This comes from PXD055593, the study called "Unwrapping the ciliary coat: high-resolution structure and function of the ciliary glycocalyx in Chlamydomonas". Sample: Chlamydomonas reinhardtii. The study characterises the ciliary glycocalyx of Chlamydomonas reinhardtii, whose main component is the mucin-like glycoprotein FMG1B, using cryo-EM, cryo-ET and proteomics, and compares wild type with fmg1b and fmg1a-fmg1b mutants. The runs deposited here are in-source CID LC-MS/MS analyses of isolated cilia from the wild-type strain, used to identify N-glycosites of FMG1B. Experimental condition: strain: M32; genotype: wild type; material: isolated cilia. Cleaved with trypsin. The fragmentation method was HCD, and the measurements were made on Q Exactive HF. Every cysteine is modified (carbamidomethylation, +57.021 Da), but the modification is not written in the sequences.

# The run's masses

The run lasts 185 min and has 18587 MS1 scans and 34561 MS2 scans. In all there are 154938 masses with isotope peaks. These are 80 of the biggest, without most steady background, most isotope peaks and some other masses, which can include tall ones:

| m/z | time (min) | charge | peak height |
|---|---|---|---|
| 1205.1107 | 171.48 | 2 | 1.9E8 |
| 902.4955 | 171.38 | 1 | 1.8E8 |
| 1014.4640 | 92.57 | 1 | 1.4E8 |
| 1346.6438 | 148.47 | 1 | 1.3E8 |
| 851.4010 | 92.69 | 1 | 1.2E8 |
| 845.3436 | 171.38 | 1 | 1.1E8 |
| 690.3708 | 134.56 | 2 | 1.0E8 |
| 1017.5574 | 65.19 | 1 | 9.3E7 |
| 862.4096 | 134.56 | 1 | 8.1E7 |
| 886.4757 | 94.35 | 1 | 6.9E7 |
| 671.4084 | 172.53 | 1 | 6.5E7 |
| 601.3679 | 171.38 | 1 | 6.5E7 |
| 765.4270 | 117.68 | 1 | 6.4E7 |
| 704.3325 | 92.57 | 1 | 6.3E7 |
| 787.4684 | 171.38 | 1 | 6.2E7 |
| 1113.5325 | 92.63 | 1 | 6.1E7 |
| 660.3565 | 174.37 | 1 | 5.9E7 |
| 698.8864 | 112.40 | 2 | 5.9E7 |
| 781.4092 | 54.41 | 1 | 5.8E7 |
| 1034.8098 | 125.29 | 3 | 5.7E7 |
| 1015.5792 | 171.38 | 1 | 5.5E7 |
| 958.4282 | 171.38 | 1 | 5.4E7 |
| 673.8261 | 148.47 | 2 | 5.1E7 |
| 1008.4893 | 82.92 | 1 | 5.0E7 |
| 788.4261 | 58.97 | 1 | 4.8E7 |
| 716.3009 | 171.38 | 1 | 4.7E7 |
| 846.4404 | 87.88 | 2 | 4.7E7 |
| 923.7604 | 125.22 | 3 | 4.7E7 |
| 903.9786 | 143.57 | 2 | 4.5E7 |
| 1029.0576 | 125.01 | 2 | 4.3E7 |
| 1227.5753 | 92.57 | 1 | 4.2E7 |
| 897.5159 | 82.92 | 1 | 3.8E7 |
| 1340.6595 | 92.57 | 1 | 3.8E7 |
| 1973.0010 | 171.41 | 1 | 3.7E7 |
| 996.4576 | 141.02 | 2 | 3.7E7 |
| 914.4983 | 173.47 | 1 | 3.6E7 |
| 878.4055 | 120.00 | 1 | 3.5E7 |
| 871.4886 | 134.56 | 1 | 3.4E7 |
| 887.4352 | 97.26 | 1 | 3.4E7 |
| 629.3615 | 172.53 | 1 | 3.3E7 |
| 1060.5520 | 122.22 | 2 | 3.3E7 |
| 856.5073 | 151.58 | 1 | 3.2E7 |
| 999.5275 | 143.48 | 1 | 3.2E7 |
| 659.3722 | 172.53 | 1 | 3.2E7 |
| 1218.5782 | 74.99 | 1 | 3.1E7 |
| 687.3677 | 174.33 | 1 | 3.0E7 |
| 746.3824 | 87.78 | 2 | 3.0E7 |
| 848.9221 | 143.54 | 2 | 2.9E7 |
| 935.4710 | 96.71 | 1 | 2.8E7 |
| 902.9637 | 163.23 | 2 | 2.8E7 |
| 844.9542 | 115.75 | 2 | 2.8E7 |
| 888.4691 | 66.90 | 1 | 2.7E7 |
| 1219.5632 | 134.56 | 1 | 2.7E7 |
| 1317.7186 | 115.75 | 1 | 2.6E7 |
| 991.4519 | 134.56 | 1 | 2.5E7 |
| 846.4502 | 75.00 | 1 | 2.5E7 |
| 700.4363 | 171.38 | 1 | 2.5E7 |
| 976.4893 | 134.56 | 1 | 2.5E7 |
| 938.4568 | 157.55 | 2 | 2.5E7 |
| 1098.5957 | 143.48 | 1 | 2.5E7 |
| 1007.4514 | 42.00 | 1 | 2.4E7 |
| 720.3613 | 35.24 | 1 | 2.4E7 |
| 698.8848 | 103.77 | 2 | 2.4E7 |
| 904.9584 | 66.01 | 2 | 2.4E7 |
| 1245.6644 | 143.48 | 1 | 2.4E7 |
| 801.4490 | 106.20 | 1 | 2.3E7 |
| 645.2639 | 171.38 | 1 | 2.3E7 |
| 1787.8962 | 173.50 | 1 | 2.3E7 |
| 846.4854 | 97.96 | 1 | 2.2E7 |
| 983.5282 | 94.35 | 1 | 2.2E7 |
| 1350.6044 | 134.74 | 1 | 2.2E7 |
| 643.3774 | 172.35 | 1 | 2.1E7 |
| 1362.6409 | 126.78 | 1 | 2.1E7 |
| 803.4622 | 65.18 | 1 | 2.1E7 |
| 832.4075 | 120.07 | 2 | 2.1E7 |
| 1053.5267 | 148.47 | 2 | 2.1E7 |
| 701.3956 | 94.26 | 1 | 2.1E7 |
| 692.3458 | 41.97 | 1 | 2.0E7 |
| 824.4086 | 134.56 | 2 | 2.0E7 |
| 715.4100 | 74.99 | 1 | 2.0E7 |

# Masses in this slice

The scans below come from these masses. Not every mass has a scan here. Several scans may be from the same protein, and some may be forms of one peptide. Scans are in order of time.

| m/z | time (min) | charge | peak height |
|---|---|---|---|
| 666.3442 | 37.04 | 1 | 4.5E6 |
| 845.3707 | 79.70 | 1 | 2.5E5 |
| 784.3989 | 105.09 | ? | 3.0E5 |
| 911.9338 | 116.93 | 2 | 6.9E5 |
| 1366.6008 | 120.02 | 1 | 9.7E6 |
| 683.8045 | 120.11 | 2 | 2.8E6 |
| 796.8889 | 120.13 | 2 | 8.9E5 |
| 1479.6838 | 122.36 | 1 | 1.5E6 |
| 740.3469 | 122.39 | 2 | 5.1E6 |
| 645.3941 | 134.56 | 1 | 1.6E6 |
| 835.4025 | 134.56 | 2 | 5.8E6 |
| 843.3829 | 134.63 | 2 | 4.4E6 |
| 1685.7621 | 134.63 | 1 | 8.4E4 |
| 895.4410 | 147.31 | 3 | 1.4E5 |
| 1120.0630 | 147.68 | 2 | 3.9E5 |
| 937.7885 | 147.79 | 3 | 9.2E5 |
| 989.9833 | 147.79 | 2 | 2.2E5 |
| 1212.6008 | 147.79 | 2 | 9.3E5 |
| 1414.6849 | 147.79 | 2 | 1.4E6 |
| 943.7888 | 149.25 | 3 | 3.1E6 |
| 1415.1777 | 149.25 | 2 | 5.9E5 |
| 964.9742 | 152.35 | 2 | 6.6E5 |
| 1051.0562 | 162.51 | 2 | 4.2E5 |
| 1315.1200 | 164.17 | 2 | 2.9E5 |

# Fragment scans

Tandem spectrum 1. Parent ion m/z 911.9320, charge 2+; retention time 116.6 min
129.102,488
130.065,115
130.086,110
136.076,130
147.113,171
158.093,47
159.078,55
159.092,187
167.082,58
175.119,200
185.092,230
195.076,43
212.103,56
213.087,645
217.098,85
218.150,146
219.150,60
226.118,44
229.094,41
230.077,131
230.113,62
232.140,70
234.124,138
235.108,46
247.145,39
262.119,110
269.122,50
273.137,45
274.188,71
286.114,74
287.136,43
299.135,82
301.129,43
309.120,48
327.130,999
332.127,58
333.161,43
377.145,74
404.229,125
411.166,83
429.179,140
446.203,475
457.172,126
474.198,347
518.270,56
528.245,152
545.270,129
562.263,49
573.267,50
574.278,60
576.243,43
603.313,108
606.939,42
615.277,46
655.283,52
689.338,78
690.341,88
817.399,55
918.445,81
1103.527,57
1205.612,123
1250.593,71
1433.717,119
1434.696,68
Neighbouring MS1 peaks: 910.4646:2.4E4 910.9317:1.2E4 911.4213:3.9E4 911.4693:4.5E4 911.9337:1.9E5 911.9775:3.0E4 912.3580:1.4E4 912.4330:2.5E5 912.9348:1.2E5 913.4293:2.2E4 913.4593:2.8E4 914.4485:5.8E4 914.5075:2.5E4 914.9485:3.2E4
Suggested sequence: PDNFVFGQTGAGNNWAK
Chance of being right: 0.99
Could also be: none in contention
Interpreted peaks:
ion	m/z
y1-H2O	129.102
y1-NH3	130.086
y1	147.113
TG internal	159.078
imm. W	159.092
a2	185.092
b2-H2O	195.076
QT-H2O internal	212.103
b2	213.087
y2	218.150
FV-CO internal	219.150
NN internal	229.094
DN internal	230.077
QT internal	230.113
NF-CO internal	234.124
FV internal	247.145
NF internal	262.119
GQT-H2O internal	269.122
NW-CO internal	273.137
GNN internal	286.114
GQT internal	287.136
a3	299.135
NW internal	301.129
b3-H2O	309.120
b3	327.130
DNF internal	377.145
y3	404.229
a4	446.203
b4-NH3	457.172
b4	474.198
y4	518.270
a5	545.270
b5	573.267
y6	689.338
y8	817.399
y9	918.445
y11	1103.527
y12	1250.593

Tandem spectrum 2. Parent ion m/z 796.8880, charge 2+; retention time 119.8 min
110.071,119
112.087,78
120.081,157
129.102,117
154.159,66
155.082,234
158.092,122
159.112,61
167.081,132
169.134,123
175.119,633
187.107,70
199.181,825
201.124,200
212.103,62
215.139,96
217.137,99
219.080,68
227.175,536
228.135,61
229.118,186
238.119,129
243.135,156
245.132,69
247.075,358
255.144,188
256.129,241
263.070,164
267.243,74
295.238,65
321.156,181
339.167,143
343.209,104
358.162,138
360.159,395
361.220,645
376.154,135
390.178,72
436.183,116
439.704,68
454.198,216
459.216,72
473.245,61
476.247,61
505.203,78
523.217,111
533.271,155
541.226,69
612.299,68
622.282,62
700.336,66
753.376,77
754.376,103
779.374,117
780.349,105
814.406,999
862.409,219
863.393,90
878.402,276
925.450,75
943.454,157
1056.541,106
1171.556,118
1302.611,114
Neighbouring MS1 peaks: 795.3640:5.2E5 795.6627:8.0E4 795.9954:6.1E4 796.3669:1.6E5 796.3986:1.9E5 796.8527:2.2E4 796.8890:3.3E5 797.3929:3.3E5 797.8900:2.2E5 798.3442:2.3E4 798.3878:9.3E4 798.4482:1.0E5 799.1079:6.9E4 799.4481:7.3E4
Suggested sequence: ILMDLEPGTM[Oxidation]DSVR
Chance of being right: 0.60
Could also be: none in contention
Interpreted peaks:
ion	m/z
imm. R-NH3	112.087
y1-NH3	158.092
y1	175.119
a2	199.181
b2	227.175
PGT-H2O internal	238.119
PGT internal	256.129
y3-H2O	343.209
DLE internal	358.162
LMD internal	360.159
y3	361.220
y8 2+	439.704
y4-NH3	459.216
b4	473.245
y4	476.247
y8-CH4SO	814.406
y8	878.402
y9-CH4SO	943.454
y11-CH4SO	1171.556

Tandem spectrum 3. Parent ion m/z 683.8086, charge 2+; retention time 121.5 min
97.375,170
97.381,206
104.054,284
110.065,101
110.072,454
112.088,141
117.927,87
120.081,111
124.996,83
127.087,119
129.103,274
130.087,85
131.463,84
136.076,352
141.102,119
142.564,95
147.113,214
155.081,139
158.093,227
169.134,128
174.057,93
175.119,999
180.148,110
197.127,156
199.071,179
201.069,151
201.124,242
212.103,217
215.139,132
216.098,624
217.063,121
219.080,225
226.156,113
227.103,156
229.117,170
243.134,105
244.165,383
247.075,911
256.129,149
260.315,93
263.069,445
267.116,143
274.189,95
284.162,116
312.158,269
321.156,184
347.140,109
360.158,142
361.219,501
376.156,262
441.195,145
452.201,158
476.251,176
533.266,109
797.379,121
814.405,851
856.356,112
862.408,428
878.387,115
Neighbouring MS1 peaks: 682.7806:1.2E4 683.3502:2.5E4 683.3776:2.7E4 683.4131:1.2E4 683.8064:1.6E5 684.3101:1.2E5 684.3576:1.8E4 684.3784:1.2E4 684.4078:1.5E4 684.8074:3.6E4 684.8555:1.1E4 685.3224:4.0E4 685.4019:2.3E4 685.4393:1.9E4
Suggested sequence: M[Oxidation]DLEPGTMDSVR
Chance of being right: 0.98
Could also be: none in contention
Interpreted peaks:
ion	m/z
imm. M	104.054
imm. R-NH3	112.088
y1-NH3	158.093
y1	175.119
b2-CH4SO	199.071
PGT internal	256.129
b2	263.069
y2	274.189
b3-CH4SO	312.158
y3	361.219
b3	376.156
b4-CH4SO	441.195
y4	476.251
y8	862.408

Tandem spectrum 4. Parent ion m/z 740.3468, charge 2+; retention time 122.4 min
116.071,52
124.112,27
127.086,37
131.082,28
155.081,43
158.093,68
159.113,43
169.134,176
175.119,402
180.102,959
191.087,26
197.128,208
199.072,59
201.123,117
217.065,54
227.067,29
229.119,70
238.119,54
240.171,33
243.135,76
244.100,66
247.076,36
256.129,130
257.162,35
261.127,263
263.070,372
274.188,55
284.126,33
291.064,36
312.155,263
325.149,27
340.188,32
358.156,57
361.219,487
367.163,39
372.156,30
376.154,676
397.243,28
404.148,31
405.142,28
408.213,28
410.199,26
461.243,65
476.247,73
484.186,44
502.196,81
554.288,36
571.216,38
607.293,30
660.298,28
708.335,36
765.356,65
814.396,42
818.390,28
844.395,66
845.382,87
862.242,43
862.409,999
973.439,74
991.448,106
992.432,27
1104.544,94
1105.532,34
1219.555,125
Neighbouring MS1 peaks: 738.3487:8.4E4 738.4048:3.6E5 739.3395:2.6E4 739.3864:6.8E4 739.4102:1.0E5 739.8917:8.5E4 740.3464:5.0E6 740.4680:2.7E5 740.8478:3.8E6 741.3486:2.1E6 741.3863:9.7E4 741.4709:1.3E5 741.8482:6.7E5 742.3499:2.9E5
Against scan 3, the neutral mass is about 113.08 Da heavier. The peaks in common include scan 3's y1, y2, y3, y4 and y8. Shifted by that mass: scan 3's b2 to 376.154 (b3 here).
Suggested sequence: LM[Oxidation]DLEPGTMDSVR
Chance of being right: 0.99
Could also be: none in contention
Interpreted peaks:
ion	m/z
PG-CO internal	127.086
PG internal	155.081
y1-NH3	158.093
y1	175.119
b2-CH4SO	197.128
DL-CO internal	201.123
DL internal	229.119
PGT-H2O internal	238.119
LE internal	243.135
MD internal	247.076
PGT internal	256.129
y2-NH3	257.162
b2	261.127
M[Oxidation]D internal	263.070
y2	274.188
EPG internal	284.126
b3-CH4SO	312.155
LEP internal	340.188
y3	361.219
b3	376.154
GTMD internal	405.142
y4	476.247
PGTMD internal	502.196
y5	607.293
y6	708.335
y7	765.356
y8-H2O	844.395
y8-NH3	845.382
y8	862.409
y9-H2O	973.439
y9	991.448
y10	1104.544
y11	1219.555

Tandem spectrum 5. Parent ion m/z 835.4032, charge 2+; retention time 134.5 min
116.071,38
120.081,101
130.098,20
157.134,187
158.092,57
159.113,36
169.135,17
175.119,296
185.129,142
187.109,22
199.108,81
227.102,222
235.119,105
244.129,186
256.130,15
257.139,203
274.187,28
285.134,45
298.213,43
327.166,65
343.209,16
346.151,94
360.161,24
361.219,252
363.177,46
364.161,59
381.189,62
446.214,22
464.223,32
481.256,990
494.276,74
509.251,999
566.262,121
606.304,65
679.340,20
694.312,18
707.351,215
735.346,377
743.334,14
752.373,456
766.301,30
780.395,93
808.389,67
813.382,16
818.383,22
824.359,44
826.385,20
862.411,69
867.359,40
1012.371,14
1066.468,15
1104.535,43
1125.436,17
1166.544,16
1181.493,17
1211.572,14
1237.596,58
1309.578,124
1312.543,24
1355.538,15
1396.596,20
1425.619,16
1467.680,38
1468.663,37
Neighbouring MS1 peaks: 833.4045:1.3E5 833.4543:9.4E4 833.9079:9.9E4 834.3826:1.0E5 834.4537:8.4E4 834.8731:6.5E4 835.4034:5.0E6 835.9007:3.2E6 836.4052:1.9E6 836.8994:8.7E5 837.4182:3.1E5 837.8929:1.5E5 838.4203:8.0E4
Compared with scan 4, this peptide measures about 190.11 Da heavier. The peaks in common include scan 4's y1, y2, y3, y8 and y10. Moved by the same mass: that scan's b3 to 566.262 (b5 here).
Suggested sequence: AILMDLEPGTMDSVR and a sodium ion in place of a proton (+21.982 Da), position not fixed by the fragments
Chance of being right: 0.90
Could also be: none in contention
Interpreted peaks:
ion	m/z
a2	157.134
y1-NH3	158.092
y1	175.119
b2	185.129
PGT internal	256.130
y2	274.187
b3	298.213
y3-H2O	343.209
y3	361.219
b5	566.262
b6	679.340
y13 2+	743.334
a7	780.395
b7	808.389
p-H2O 2+	826.385
y8	862.411
y10	1104.535
b12	1309.578

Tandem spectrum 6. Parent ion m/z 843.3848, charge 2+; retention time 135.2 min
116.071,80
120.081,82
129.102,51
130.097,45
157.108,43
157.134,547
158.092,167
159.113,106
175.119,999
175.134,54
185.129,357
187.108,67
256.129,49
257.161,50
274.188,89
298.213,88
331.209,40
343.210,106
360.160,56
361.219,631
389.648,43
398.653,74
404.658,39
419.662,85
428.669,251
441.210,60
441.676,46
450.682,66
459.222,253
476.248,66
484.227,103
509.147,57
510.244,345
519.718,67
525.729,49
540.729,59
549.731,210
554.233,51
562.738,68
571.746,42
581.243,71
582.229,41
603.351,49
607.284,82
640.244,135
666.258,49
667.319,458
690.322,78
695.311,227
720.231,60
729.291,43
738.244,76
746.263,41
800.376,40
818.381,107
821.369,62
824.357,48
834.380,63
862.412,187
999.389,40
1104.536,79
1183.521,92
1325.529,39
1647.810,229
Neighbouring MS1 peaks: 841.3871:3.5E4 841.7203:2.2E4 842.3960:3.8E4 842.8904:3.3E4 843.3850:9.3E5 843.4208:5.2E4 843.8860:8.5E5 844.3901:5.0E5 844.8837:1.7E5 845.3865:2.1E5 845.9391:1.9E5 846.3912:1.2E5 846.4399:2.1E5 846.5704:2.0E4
Compared with scan 5, the neutral mass is about 15.96 Da heavier. The peaks in common include scan 5's b2, b3, y1, y2, y3, y8 and y10. Shifted by that mass: that scan's b5 to 582.229, b6 to 695.311, b7 to 824.357, b12 to 1325.529.
Suggested sequence: AILMDLEPGTMDSVR + a calcium ion in place of two protons (+37.947 Da) (site open)
Chance of being right: 0.90
Could also be: none in contention
Interpreted peaks:
ion	m/z
y1-H2O	157.108
a2	157.134
y1-NH3	158.092
SV-CO internal	159.113
y1	175.119
b2	185.129
SV internal	187.108
PGT internal	256.129
y2-NH3	257.161
y2	274.188
b3	298.213
y3-H2O	343.210
y3	361.219
y4-NH3	459.222
y4	476.248
a5	554.233
b5	582.229
y5	607.284
a6	667.319
y6-H2O	690.322
b6	695.311
b7	824.357
p-H2O 2+	834.380
y8	862.412
y10	1104.536
b12	1325.529

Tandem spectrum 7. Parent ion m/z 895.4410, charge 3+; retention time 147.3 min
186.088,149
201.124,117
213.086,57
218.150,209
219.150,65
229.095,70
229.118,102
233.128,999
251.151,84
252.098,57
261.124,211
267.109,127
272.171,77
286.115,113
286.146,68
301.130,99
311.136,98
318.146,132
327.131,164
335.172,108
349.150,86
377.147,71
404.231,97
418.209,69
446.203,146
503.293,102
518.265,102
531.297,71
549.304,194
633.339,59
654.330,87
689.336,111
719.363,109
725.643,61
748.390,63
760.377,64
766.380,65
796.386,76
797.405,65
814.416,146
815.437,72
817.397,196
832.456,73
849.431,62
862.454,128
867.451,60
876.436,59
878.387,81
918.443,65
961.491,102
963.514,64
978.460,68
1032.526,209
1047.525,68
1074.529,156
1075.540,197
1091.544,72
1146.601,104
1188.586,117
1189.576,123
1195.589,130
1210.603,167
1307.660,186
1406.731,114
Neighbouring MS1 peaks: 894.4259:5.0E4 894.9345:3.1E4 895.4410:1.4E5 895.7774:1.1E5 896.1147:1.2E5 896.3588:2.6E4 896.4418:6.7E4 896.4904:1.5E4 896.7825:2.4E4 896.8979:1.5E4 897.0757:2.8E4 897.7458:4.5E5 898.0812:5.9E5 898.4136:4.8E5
Compared with scan 1, this peptide measures about 861.45 Da heavier. The peaks in common include that scan's y2, y3, y4, y6, y8 and y9. Shifted by that mass: that scan's b2 to 1074.529 (b9 here), b3 to 1188.586 (b10 here).
Suggested sequence: PYGQIFRPDNFVFGQTGAGNNWAK
Chance of being right: 0.99
Could also be: none in contention
Interpreted peaks:
ion	m/z
GAG internal	186.088
y2-NH3	201.124
y2	218.150
a2	233.128
b2	261.124
GNN internal	286.115
b3	318.146
PDN internal	327.131
YGQ internal	349.150
DNF internal	377.147
y3	404.231
a4	418.209
b4	446.203
y4	518.265
y6	689.336
y7	760.377
y8	817.397
b7	862.454
y9	918.443
b9	1074.529
b9 isotope	1075.540
b10	1188.586

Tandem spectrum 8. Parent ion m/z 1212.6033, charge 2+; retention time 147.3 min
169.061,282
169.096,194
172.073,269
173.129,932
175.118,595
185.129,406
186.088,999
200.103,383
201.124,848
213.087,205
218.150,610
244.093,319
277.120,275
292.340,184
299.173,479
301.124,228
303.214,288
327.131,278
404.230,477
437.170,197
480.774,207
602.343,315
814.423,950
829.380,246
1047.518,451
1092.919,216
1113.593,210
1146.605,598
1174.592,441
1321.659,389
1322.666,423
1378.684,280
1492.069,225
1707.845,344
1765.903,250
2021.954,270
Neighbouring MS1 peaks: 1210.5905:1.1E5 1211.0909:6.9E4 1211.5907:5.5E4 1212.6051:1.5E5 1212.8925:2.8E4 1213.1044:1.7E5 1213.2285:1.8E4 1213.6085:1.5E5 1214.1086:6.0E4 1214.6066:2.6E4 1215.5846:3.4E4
Relative to scan 7, the neutral mass is about 260.11 Da lighter. The peaks in common include scan 7's y2 and y3. Shifted by that mass: scan 7's b4 to 186.088 (b2 here), b7 to 602.343 (b5 here), b9 to 814.423 (b7 here).
Suggested sequence: GQIFRPDNFVFGQTGAGNNWAK
Chance of being right: 0.90
Could also be: none in contention
Interpreted peaks:
ion	m/z
b2-NH3	169.061
GN internal	172.073
b2	186.088
y2-NH3	201.124
PD internal	213.087
y2	218.150
b3	299.173
PDN internal	327.131
y3	404.230
b5	602.343
b7	814.423
a10	1146.605
b10	1174.592
b11	1321.659
b11 isotope	1322.666
b12	1378.684

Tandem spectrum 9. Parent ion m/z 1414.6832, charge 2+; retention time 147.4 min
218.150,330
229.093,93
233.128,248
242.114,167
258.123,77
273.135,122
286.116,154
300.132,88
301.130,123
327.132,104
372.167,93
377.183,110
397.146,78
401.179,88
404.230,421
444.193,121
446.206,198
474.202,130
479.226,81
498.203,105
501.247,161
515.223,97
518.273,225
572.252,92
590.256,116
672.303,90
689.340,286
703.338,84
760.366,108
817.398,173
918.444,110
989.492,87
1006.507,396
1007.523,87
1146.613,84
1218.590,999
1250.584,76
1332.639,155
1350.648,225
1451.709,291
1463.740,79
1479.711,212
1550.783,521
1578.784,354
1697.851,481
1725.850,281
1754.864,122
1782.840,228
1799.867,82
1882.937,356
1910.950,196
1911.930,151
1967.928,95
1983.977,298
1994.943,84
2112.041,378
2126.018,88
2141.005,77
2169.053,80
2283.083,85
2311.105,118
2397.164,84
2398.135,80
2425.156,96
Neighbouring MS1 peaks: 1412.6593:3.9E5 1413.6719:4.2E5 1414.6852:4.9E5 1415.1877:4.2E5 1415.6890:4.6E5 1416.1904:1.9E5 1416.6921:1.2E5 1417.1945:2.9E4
Relative to scan 7, the neutral mass is about 144.05 Da heavier. Recurring here: scan 7's y2, y3, y4, y6, y7, y8 and y9. Shifted by that mass: that scan's b4 to 590.256 (b6 here), b7 to 1006.507 (b9 here), b9 to 1218.590 (b11 here), b10 to 1332.639 (b12 here).
Suggested sequence: SGPYGQIFRPDNFVFGQTGAGNNWAK
Chance of being right: 0.99
Could also be: none in contention
Interpreted peaks:
ion	m/z
y2	218.150
NN internal	229.093
b3	242.114
WA internal	258.123
NW-CO internal	273.135
GNN internal	286.116
GAGN internal	300.132
NW internal	301.130
PDN internal	327.132
NWA internal	372.167
y3	404.230
b5-H2O	444.193
PYGQ internal	446.206
PDNF internal	474.202
y4-NH3	501.247
y4	518.273
b6-H2O	572.252
b6	590.256
y6-NH3	672.303
y6	689.340
b7	703.338
y7	760.366
y8	817.398
y9	918.444
b9-NH3	989.492
b9	1006.507
b11	1218.590
y12	1250.584
b12	1332.639
a13	1451.709
b13	1479.711
a14	1550.783
b14	1578.784
a15	1697.851
b15	1725.850
a16	1754.864
b16	1782.840
a17	1882.937
b17	1910.950
b18-NH3	1994.943
y19	2126.018
b22	2311.105
b23	2425.156

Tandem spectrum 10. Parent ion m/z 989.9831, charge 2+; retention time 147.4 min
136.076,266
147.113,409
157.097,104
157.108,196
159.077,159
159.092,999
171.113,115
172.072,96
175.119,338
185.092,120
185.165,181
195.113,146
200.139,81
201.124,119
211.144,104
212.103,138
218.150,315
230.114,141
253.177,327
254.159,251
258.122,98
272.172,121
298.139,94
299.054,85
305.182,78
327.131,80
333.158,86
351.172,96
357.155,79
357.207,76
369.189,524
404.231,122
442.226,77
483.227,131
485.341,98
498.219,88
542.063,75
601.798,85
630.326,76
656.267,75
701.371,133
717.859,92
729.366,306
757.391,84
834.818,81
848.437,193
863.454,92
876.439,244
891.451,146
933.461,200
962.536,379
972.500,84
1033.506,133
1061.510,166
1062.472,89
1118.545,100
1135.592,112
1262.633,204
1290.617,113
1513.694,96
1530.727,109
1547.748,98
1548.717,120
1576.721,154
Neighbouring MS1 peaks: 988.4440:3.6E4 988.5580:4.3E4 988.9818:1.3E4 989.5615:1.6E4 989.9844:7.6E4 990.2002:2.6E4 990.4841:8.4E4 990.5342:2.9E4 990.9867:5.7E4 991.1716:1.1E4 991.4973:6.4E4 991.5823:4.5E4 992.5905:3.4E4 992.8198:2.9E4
Compared with scan 1, the neutral mass is about 156.10 Da heavier. Shared peaks include that scan's y1, y2 and y3. Shifted by that mass: scan 1's b2 to 369.189 (b3 here), b3 to 483.227 (b4 here), b5 to 729.366 (b6 here).
Suggested sequence: RPDNFVFGQTGAGNNWAK
Chance of being right: 0.99
Could also be: none in contention
Interpreted peaks:
ion	m/z
y1	147.113
imm. W	159.092
y2-H2O	200.139
y2-NH3	201.124
TGA-H2O internal	212.103
y2	218.150
TGA internal	230.114
b2	254.159
PDN internal	327.131
FGQ internal	333.158
b3-H2O	351.172
b3	369.189
y3	404.231
b4	483.227
a6	701.371
b6	729.366
a7	848.437
b7	876.439
b8	933.461
b9	1061.510
a12	1262.633
b12	1290.617

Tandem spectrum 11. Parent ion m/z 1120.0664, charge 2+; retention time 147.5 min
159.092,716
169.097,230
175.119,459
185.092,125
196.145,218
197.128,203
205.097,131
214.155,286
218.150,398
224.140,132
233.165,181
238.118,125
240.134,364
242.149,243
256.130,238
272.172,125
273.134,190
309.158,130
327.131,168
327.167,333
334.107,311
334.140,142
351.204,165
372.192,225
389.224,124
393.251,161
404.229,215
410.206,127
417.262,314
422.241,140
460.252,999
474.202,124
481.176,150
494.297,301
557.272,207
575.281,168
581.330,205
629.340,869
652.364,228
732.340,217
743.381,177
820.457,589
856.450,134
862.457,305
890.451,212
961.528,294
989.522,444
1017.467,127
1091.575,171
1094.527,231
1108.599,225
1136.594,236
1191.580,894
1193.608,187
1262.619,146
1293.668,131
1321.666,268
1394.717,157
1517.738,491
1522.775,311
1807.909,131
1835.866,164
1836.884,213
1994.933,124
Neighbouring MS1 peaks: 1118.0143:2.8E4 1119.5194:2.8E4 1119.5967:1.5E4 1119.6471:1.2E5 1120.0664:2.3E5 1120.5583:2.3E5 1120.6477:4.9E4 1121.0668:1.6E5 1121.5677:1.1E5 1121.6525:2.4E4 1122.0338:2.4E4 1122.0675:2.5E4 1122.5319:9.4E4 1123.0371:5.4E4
Relative to scan 8, this peptide measures about 185.07 Da lighter. Shared peaks include scan 8's y2 and y3. Shifted by that mass: scan 8's b5 to 417.262 (b3 here), b7 to 629.340 (b5 here), b10 to 989.522 (b8 here), b11 to 1136.594 (b9 here), b12 to 1193.608 (b10 here).
Suggested sequence: IFRPDNFVFGQTGAGNNWAK
Chance of being right: 0.99
Could also be: none in contention
Interpreted peaks:
ion	m/z
imm. W	159.092
y2	218.150
a2	233.165
PDN internal	327.131
y3	404.229
b3	417.262
b5	629.340
b6	743.381
a7	862.457
b7	890.451
a8	961.528
b8	989.522
a9	1108.599
b9	1136.594
b10	1193.608
a11	1293.668
b11	1321.666
b17	1835.866
b17 isotope	1836.884

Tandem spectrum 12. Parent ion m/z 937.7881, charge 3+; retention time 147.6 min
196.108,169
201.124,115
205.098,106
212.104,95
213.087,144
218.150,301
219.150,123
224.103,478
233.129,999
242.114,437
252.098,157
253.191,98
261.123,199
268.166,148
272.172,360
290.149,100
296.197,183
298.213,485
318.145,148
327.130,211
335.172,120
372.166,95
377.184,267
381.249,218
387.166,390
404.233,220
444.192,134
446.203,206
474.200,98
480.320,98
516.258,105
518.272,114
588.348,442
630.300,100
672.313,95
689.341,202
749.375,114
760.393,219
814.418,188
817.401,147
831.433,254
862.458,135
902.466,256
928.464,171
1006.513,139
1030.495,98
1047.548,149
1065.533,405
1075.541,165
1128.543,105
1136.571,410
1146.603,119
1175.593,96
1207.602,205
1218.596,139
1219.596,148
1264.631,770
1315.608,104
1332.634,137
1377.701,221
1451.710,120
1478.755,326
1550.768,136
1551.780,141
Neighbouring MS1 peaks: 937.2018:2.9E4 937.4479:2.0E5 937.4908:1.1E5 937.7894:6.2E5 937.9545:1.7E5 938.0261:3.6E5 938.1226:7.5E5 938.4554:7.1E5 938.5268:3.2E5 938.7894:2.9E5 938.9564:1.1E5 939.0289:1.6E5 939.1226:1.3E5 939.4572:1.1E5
Suggested sequence: SGPYGQIFRPDN[Ammonia-loss]FVFGQTGAGNNWAK
Chance of being right: 0.25
Could also be: SGPYGQIFRPDNFVFGQ[Ammonia-loss]TGAGNNWAK 0.10
Too few site-determining ions to place the modification firmly.
Interpreted peaks for the leading candidate:
ion	m/z
y2-NH3	201.124
y2	218.150
b3-H2O	224.103
b3	242.114
GPY internal	318.145
NWA internal	372.166
b4-H2O	387.166
y3	404.233
b5-H2O	444.192
PYGQ internal	446.203
FRPD internal	516.258
y4	518.272
y6-NH3	672.313
y6	689.341
y8	817.401
b9	1006.513
y21 2+	1175.593
b11	1218.596
b11 isotope	1219.596
b12	1315.608
y13-NH3	1332.634

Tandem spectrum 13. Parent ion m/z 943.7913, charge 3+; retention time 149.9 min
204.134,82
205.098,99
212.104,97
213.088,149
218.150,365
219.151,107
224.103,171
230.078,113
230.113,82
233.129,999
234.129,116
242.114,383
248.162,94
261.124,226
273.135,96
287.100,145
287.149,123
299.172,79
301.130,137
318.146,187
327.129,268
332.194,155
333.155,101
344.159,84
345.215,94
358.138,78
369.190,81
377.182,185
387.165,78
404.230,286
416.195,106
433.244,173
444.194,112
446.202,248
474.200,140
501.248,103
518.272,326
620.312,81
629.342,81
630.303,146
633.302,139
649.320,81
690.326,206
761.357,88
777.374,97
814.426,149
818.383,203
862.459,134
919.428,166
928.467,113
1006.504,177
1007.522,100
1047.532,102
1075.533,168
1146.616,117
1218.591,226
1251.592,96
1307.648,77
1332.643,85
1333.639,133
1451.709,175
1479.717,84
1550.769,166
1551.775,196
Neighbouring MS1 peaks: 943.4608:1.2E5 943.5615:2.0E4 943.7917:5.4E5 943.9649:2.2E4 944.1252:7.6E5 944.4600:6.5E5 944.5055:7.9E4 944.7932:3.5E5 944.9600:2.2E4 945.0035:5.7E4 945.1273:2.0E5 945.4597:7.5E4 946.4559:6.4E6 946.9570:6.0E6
Relative to scan 9, the neutral mass is about 1.00 Da heavier. Shared peaks include scan 9's b3, b9, b11, b12, b13, y2, y3 and y4. Shifted by that mass: that scan's y6 to 690.326, y7 to 761.357, y8 to 818.383, y9 to 919.428, y12 to 1251.592.
Suggested sequence: SGPYGQIFRPDNFVFGQTGAGN[Deamidated]NWAK
Chance of being right: 0.95
Could also be: none in contention
Interpreted peaks:
ion	m/z
TGA-H2O internal	212.104
y2	218.150
y2 isotope	219.151
b3-H2O	224.103
TGA internal	230.113
b3	242.114
GN[Deamidated]N internal	287.100
GQI internal	299.172
GPY internal	318.146
PDN internal	327.129
FGQ internal	333.155
GQTG internal	344.159
AGN[Deamidated]N internal	358.138
RPD internal	369.190
b4-H2O	387.165
y3	404.230
b5-H2O	444.194
PYGQ internal	446.202
PDNF internal	474.200
y4-NH3	501.248
y4	518.272
y5	633.302
y6	690.326
y7	761.357
y8	818.383
y9	919.428
b9	1006.504
b11	1218.591
y12	1251.592
b12	1332.643
y13-NH3	1333.639
a13	1451.709
b13	1479.717

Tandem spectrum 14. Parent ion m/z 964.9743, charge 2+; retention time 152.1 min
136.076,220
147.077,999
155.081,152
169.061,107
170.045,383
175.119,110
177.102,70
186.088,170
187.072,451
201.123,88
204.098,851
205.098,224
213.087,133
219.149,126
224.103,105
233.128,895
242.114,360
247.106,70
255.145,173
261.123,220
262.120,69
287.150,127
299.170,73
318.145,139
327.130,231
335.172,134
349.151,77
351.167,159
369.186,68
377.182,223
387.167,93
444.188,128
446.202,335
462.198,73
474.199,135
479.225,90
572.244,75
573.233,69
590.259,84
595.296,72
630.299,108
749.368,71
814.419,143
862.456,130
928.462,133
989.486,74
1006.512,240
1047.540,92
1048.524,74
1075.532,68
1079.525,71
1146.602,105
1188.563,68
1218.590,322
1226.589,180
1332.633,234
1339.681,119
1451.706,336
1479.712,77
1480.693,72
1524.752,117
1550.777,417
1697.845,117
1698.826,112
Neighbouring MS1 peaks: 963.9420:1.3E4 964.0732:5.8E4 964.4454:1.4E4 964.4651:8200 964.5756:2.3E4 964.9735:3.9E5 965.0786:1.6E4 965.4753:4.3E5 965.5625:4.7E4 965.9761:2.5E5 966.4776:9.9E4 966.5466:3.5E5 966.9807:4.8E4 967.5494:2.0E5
Compared with scan 9, the neutral mass is about 899.42 Da lighter. Recurring here: scan 9's b3, b6, b9, b11, b12 and b13. Shifted by that mass: that scan's y12 to 351.167 (y3 here), y19 to 1226.589 (y10 here).
Suggested sequence: SGPYGQIFRPDNFVFGQ
Chance of being right: 0.99
Could also be: none in contention
Interpreted peaks:
ion	m/z
imm. Y	136.076
y1	147.077
GP internal	155.081
FG-CO internal	177.102
y2-H2O	186.088
y2-NH3	187.072
y2	204.098
FG internal	205.098
PD internal	213.087
b3-H2O	224.103
PY-CO internal	233.128
b3	242.114
PY internal	261.123
NF internal	262.120
GQI internal	299.170
GPY internal	318.145
PDN internal	327.130
YGQ internal	349.151
y3	351.167
RPD internal	369.186
b4-H2O	387.167
b5-H2O	444.188
PYGQ internal	446.202
b5	462.198
PDNF internal	474.199
b6-H2O	572.244
b6-NH3	573.233
b6	590.259
b9-NH3	989.486
b9	1006.512
y9	1079.525
b11	1218.590
y10	1226.589
b12	1332.633
y11	1339.681
a13	1451.706
b13	1479.712
y13	1524.752

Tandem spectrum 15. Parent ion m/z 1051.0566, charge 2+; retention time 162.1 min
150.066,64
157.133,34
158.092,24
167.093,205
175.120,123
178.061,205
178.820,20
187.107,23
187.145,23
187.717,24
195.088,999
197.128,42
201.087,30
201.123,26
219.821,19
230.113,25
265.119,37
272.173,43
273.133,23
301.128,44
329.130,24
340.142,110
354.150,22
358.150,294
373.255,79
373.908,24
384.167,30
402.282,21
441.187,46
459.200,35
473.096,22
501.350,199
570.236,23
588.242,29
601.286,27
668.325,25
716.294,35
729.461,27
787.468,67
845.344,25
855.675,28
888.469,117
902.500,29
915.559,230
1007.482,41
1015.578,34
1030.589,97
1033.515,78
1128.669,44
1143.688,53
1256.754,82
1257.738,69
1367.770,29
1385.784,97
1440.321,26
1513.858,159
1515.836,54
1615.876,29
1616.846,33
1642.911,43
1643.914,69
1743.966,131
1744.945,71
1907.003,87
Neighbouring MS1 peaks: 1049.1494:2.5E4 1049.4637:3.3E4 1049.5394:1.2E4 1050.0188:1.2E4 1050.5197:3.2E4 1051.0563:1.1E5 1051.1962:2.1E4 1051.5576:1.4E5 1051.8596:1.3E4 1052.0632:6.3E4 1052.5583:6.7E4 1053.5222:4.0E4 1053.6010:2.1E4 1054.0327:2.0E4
Suggested sequence: GHYTEGAELIDSVLDVVRK
Chance of being right: 0.99
Could also be: none in contention
Interpreted peaks:
ion	m/z
a2	167.093
SV internal	187.107
b2	195.088
AE internal	201.087
YT internal	265.119
HY-CO internal	273.133
HY internal	301.128
b3-H2O	340.142
b3	358.150
y3	402.282
b4-H2O	441.187
b4	459.200
y4	501.350
b5-H2O	570.236
b5	588.242
b7	716.294
y6	729.461
b8	845.344
y8	915.559
y9	1030.589
y10	1143.688
y11	1256.754
y12-H2O	1367.770
y12	1385.784
y14	1513.858
y15	1642.911
y15 isotope	1643.914
y16	1743.966
y17	1907.003

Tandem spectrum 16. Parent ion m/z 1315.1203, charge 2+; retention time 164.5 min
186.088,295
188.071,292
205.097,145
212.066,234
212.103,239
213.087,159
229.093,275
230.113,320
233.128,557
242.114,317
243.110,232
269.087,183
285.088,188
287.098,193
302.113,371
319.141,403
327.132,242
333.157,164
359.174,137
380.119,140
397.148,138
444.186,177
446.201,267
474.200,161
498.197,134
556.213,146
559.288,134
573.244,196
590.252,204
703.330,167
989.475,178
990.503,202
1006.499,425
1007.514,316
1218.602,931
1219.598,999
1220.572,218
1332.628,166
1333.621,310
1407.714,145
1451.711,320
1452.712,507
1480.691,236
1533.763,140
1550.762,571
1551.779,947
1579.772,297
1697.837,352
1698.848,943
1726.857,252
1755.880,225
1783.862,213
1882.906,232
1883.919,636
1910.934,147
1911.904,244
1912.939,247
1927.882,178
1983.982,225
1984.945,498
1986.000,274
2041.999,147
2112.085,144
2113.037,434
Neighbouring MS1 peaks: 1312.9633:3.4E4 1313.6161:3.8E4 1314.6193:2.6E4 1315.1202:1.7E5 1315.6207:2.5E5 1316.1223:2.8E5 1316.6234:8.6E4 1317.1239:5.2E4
Compared with scan 9, this peptide measures about 199.13 Da lighter. Shared peaks include scan 9's b3, b6, b7, b9, b11, b12 and b17. Moved by the same mass: that scan's y4 to 319.141 (y2 here).
Suggested sequence: SGPYGQIFRPDNFVFGQTGAGNNW
Chance of being right: 0.90
Could also be: none in contention
Interpreted peaks:
ion	m/z
y1	205.097
b3	242.114
y2-NH3	302.113
y2	319.141
b5-H2O	444.186
b6	590.252
b7	703.330
b9-NH3	989.475
b9	1006.499
b11	1218.602
b11 isotope	1219.598
b12	1332.628
b17	1910.934

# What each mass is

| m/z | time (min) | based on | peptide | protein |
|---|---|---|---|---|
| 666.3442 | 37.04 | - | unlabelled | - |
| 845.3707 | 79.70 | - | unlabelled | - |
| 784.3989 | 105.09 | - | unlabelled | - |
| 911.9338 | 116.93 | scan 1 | PDNFVFGQTGAGNNWAK | TUBB1 |
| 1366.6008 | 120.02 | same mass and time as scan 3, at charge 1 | M[Oxidation]DLEPGTMDSVR | TUBB1 |
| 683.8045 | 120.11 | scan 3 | M[Oxidation]DLEPGTMDSVR | TUBB1 |
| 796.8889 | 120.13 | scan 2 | ILMDLEPGTM[Oxidation]DSVR (uncertain) | TUBB1, if the peptide is right |
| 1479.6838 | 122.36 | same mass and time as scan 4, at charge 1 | LM[Oxidation]DLEPGTMDSVR | TUBB1 |
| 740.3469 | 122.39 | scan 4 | LM[Oxidation]DLEPGTMDSVR | TUBB1 |
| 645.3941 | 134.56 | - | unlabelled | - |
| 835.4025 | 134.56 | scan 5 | AILMDLEPGTMDSVR with a sodium ion in place of a proton (+21.982 Da) (unlocalised) | TUBB1 |
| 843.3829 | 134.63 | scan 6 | AILMDLEPGTMDSVR with a calcium ion in place of two protons (+37.947 Da) (unlocalised) | TUBB1 |
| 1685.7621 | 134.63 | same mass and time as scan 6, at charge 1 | AILMDLEPGTMDSVR and a calcium ion in place of two protons (+37.947 Da), position not fixed by the fragments | TUBB1 |
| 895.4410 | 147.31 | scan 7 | PYGQIFRPDNFVFGQTGAGNNWAK | TUBB1 |
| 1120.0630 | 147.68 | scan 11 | IFRPDNFVFGQTGAGNNWAK | TUBB1 |
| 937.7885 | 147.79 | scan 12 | SGPYGQIFRPDN[Ammonia-loss]FVFGQTGAGNNWAK (only a guess) | TUBB1, if the peptide is right |
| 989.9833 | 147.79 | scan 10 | RPDNFVFGQTGAGNNWAK | TUBB1 |
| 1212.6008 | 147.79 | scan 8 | GQIFRPDNFVFGQTGAGNNWAK | TUBB1 |
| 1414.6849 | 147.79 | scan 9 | SGPYGQIFRPDNFVFGQTGAGNNWAK | TUBB1 |
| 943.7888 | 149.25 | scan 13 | SGPYGQIFRPDNFVFGQTGAGN[Deamidated]NWAK | TUBB1 |
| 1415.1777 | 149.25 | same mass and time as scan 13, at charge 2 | SGPYGQIFRPDNFVFGQTGAGN[Deamidated]NWAK | TUBB1 |
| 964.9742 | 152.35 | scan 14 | SGPYGQIFRPDNFVFGQ | TUBB1 |
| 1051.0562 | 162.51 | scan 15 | GHYTEGAELIDSVLDVVRK | TUBB1 |
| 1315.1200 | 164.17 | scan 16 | SGPYGQIFRPDNFVFGQTGAGNNW | TUBB1 |

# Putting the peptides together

- Scans 1, 3, 4, 5, 6, 7, 8, 9, 10, 11, 13, 14, 15 and 16: 12 peptides of Tubulin beta-1/beta-2 chain (TUBB1, P04690). These scans cover residues 63-122 of its 443 residues. Scans 2 and 12 may belong here too.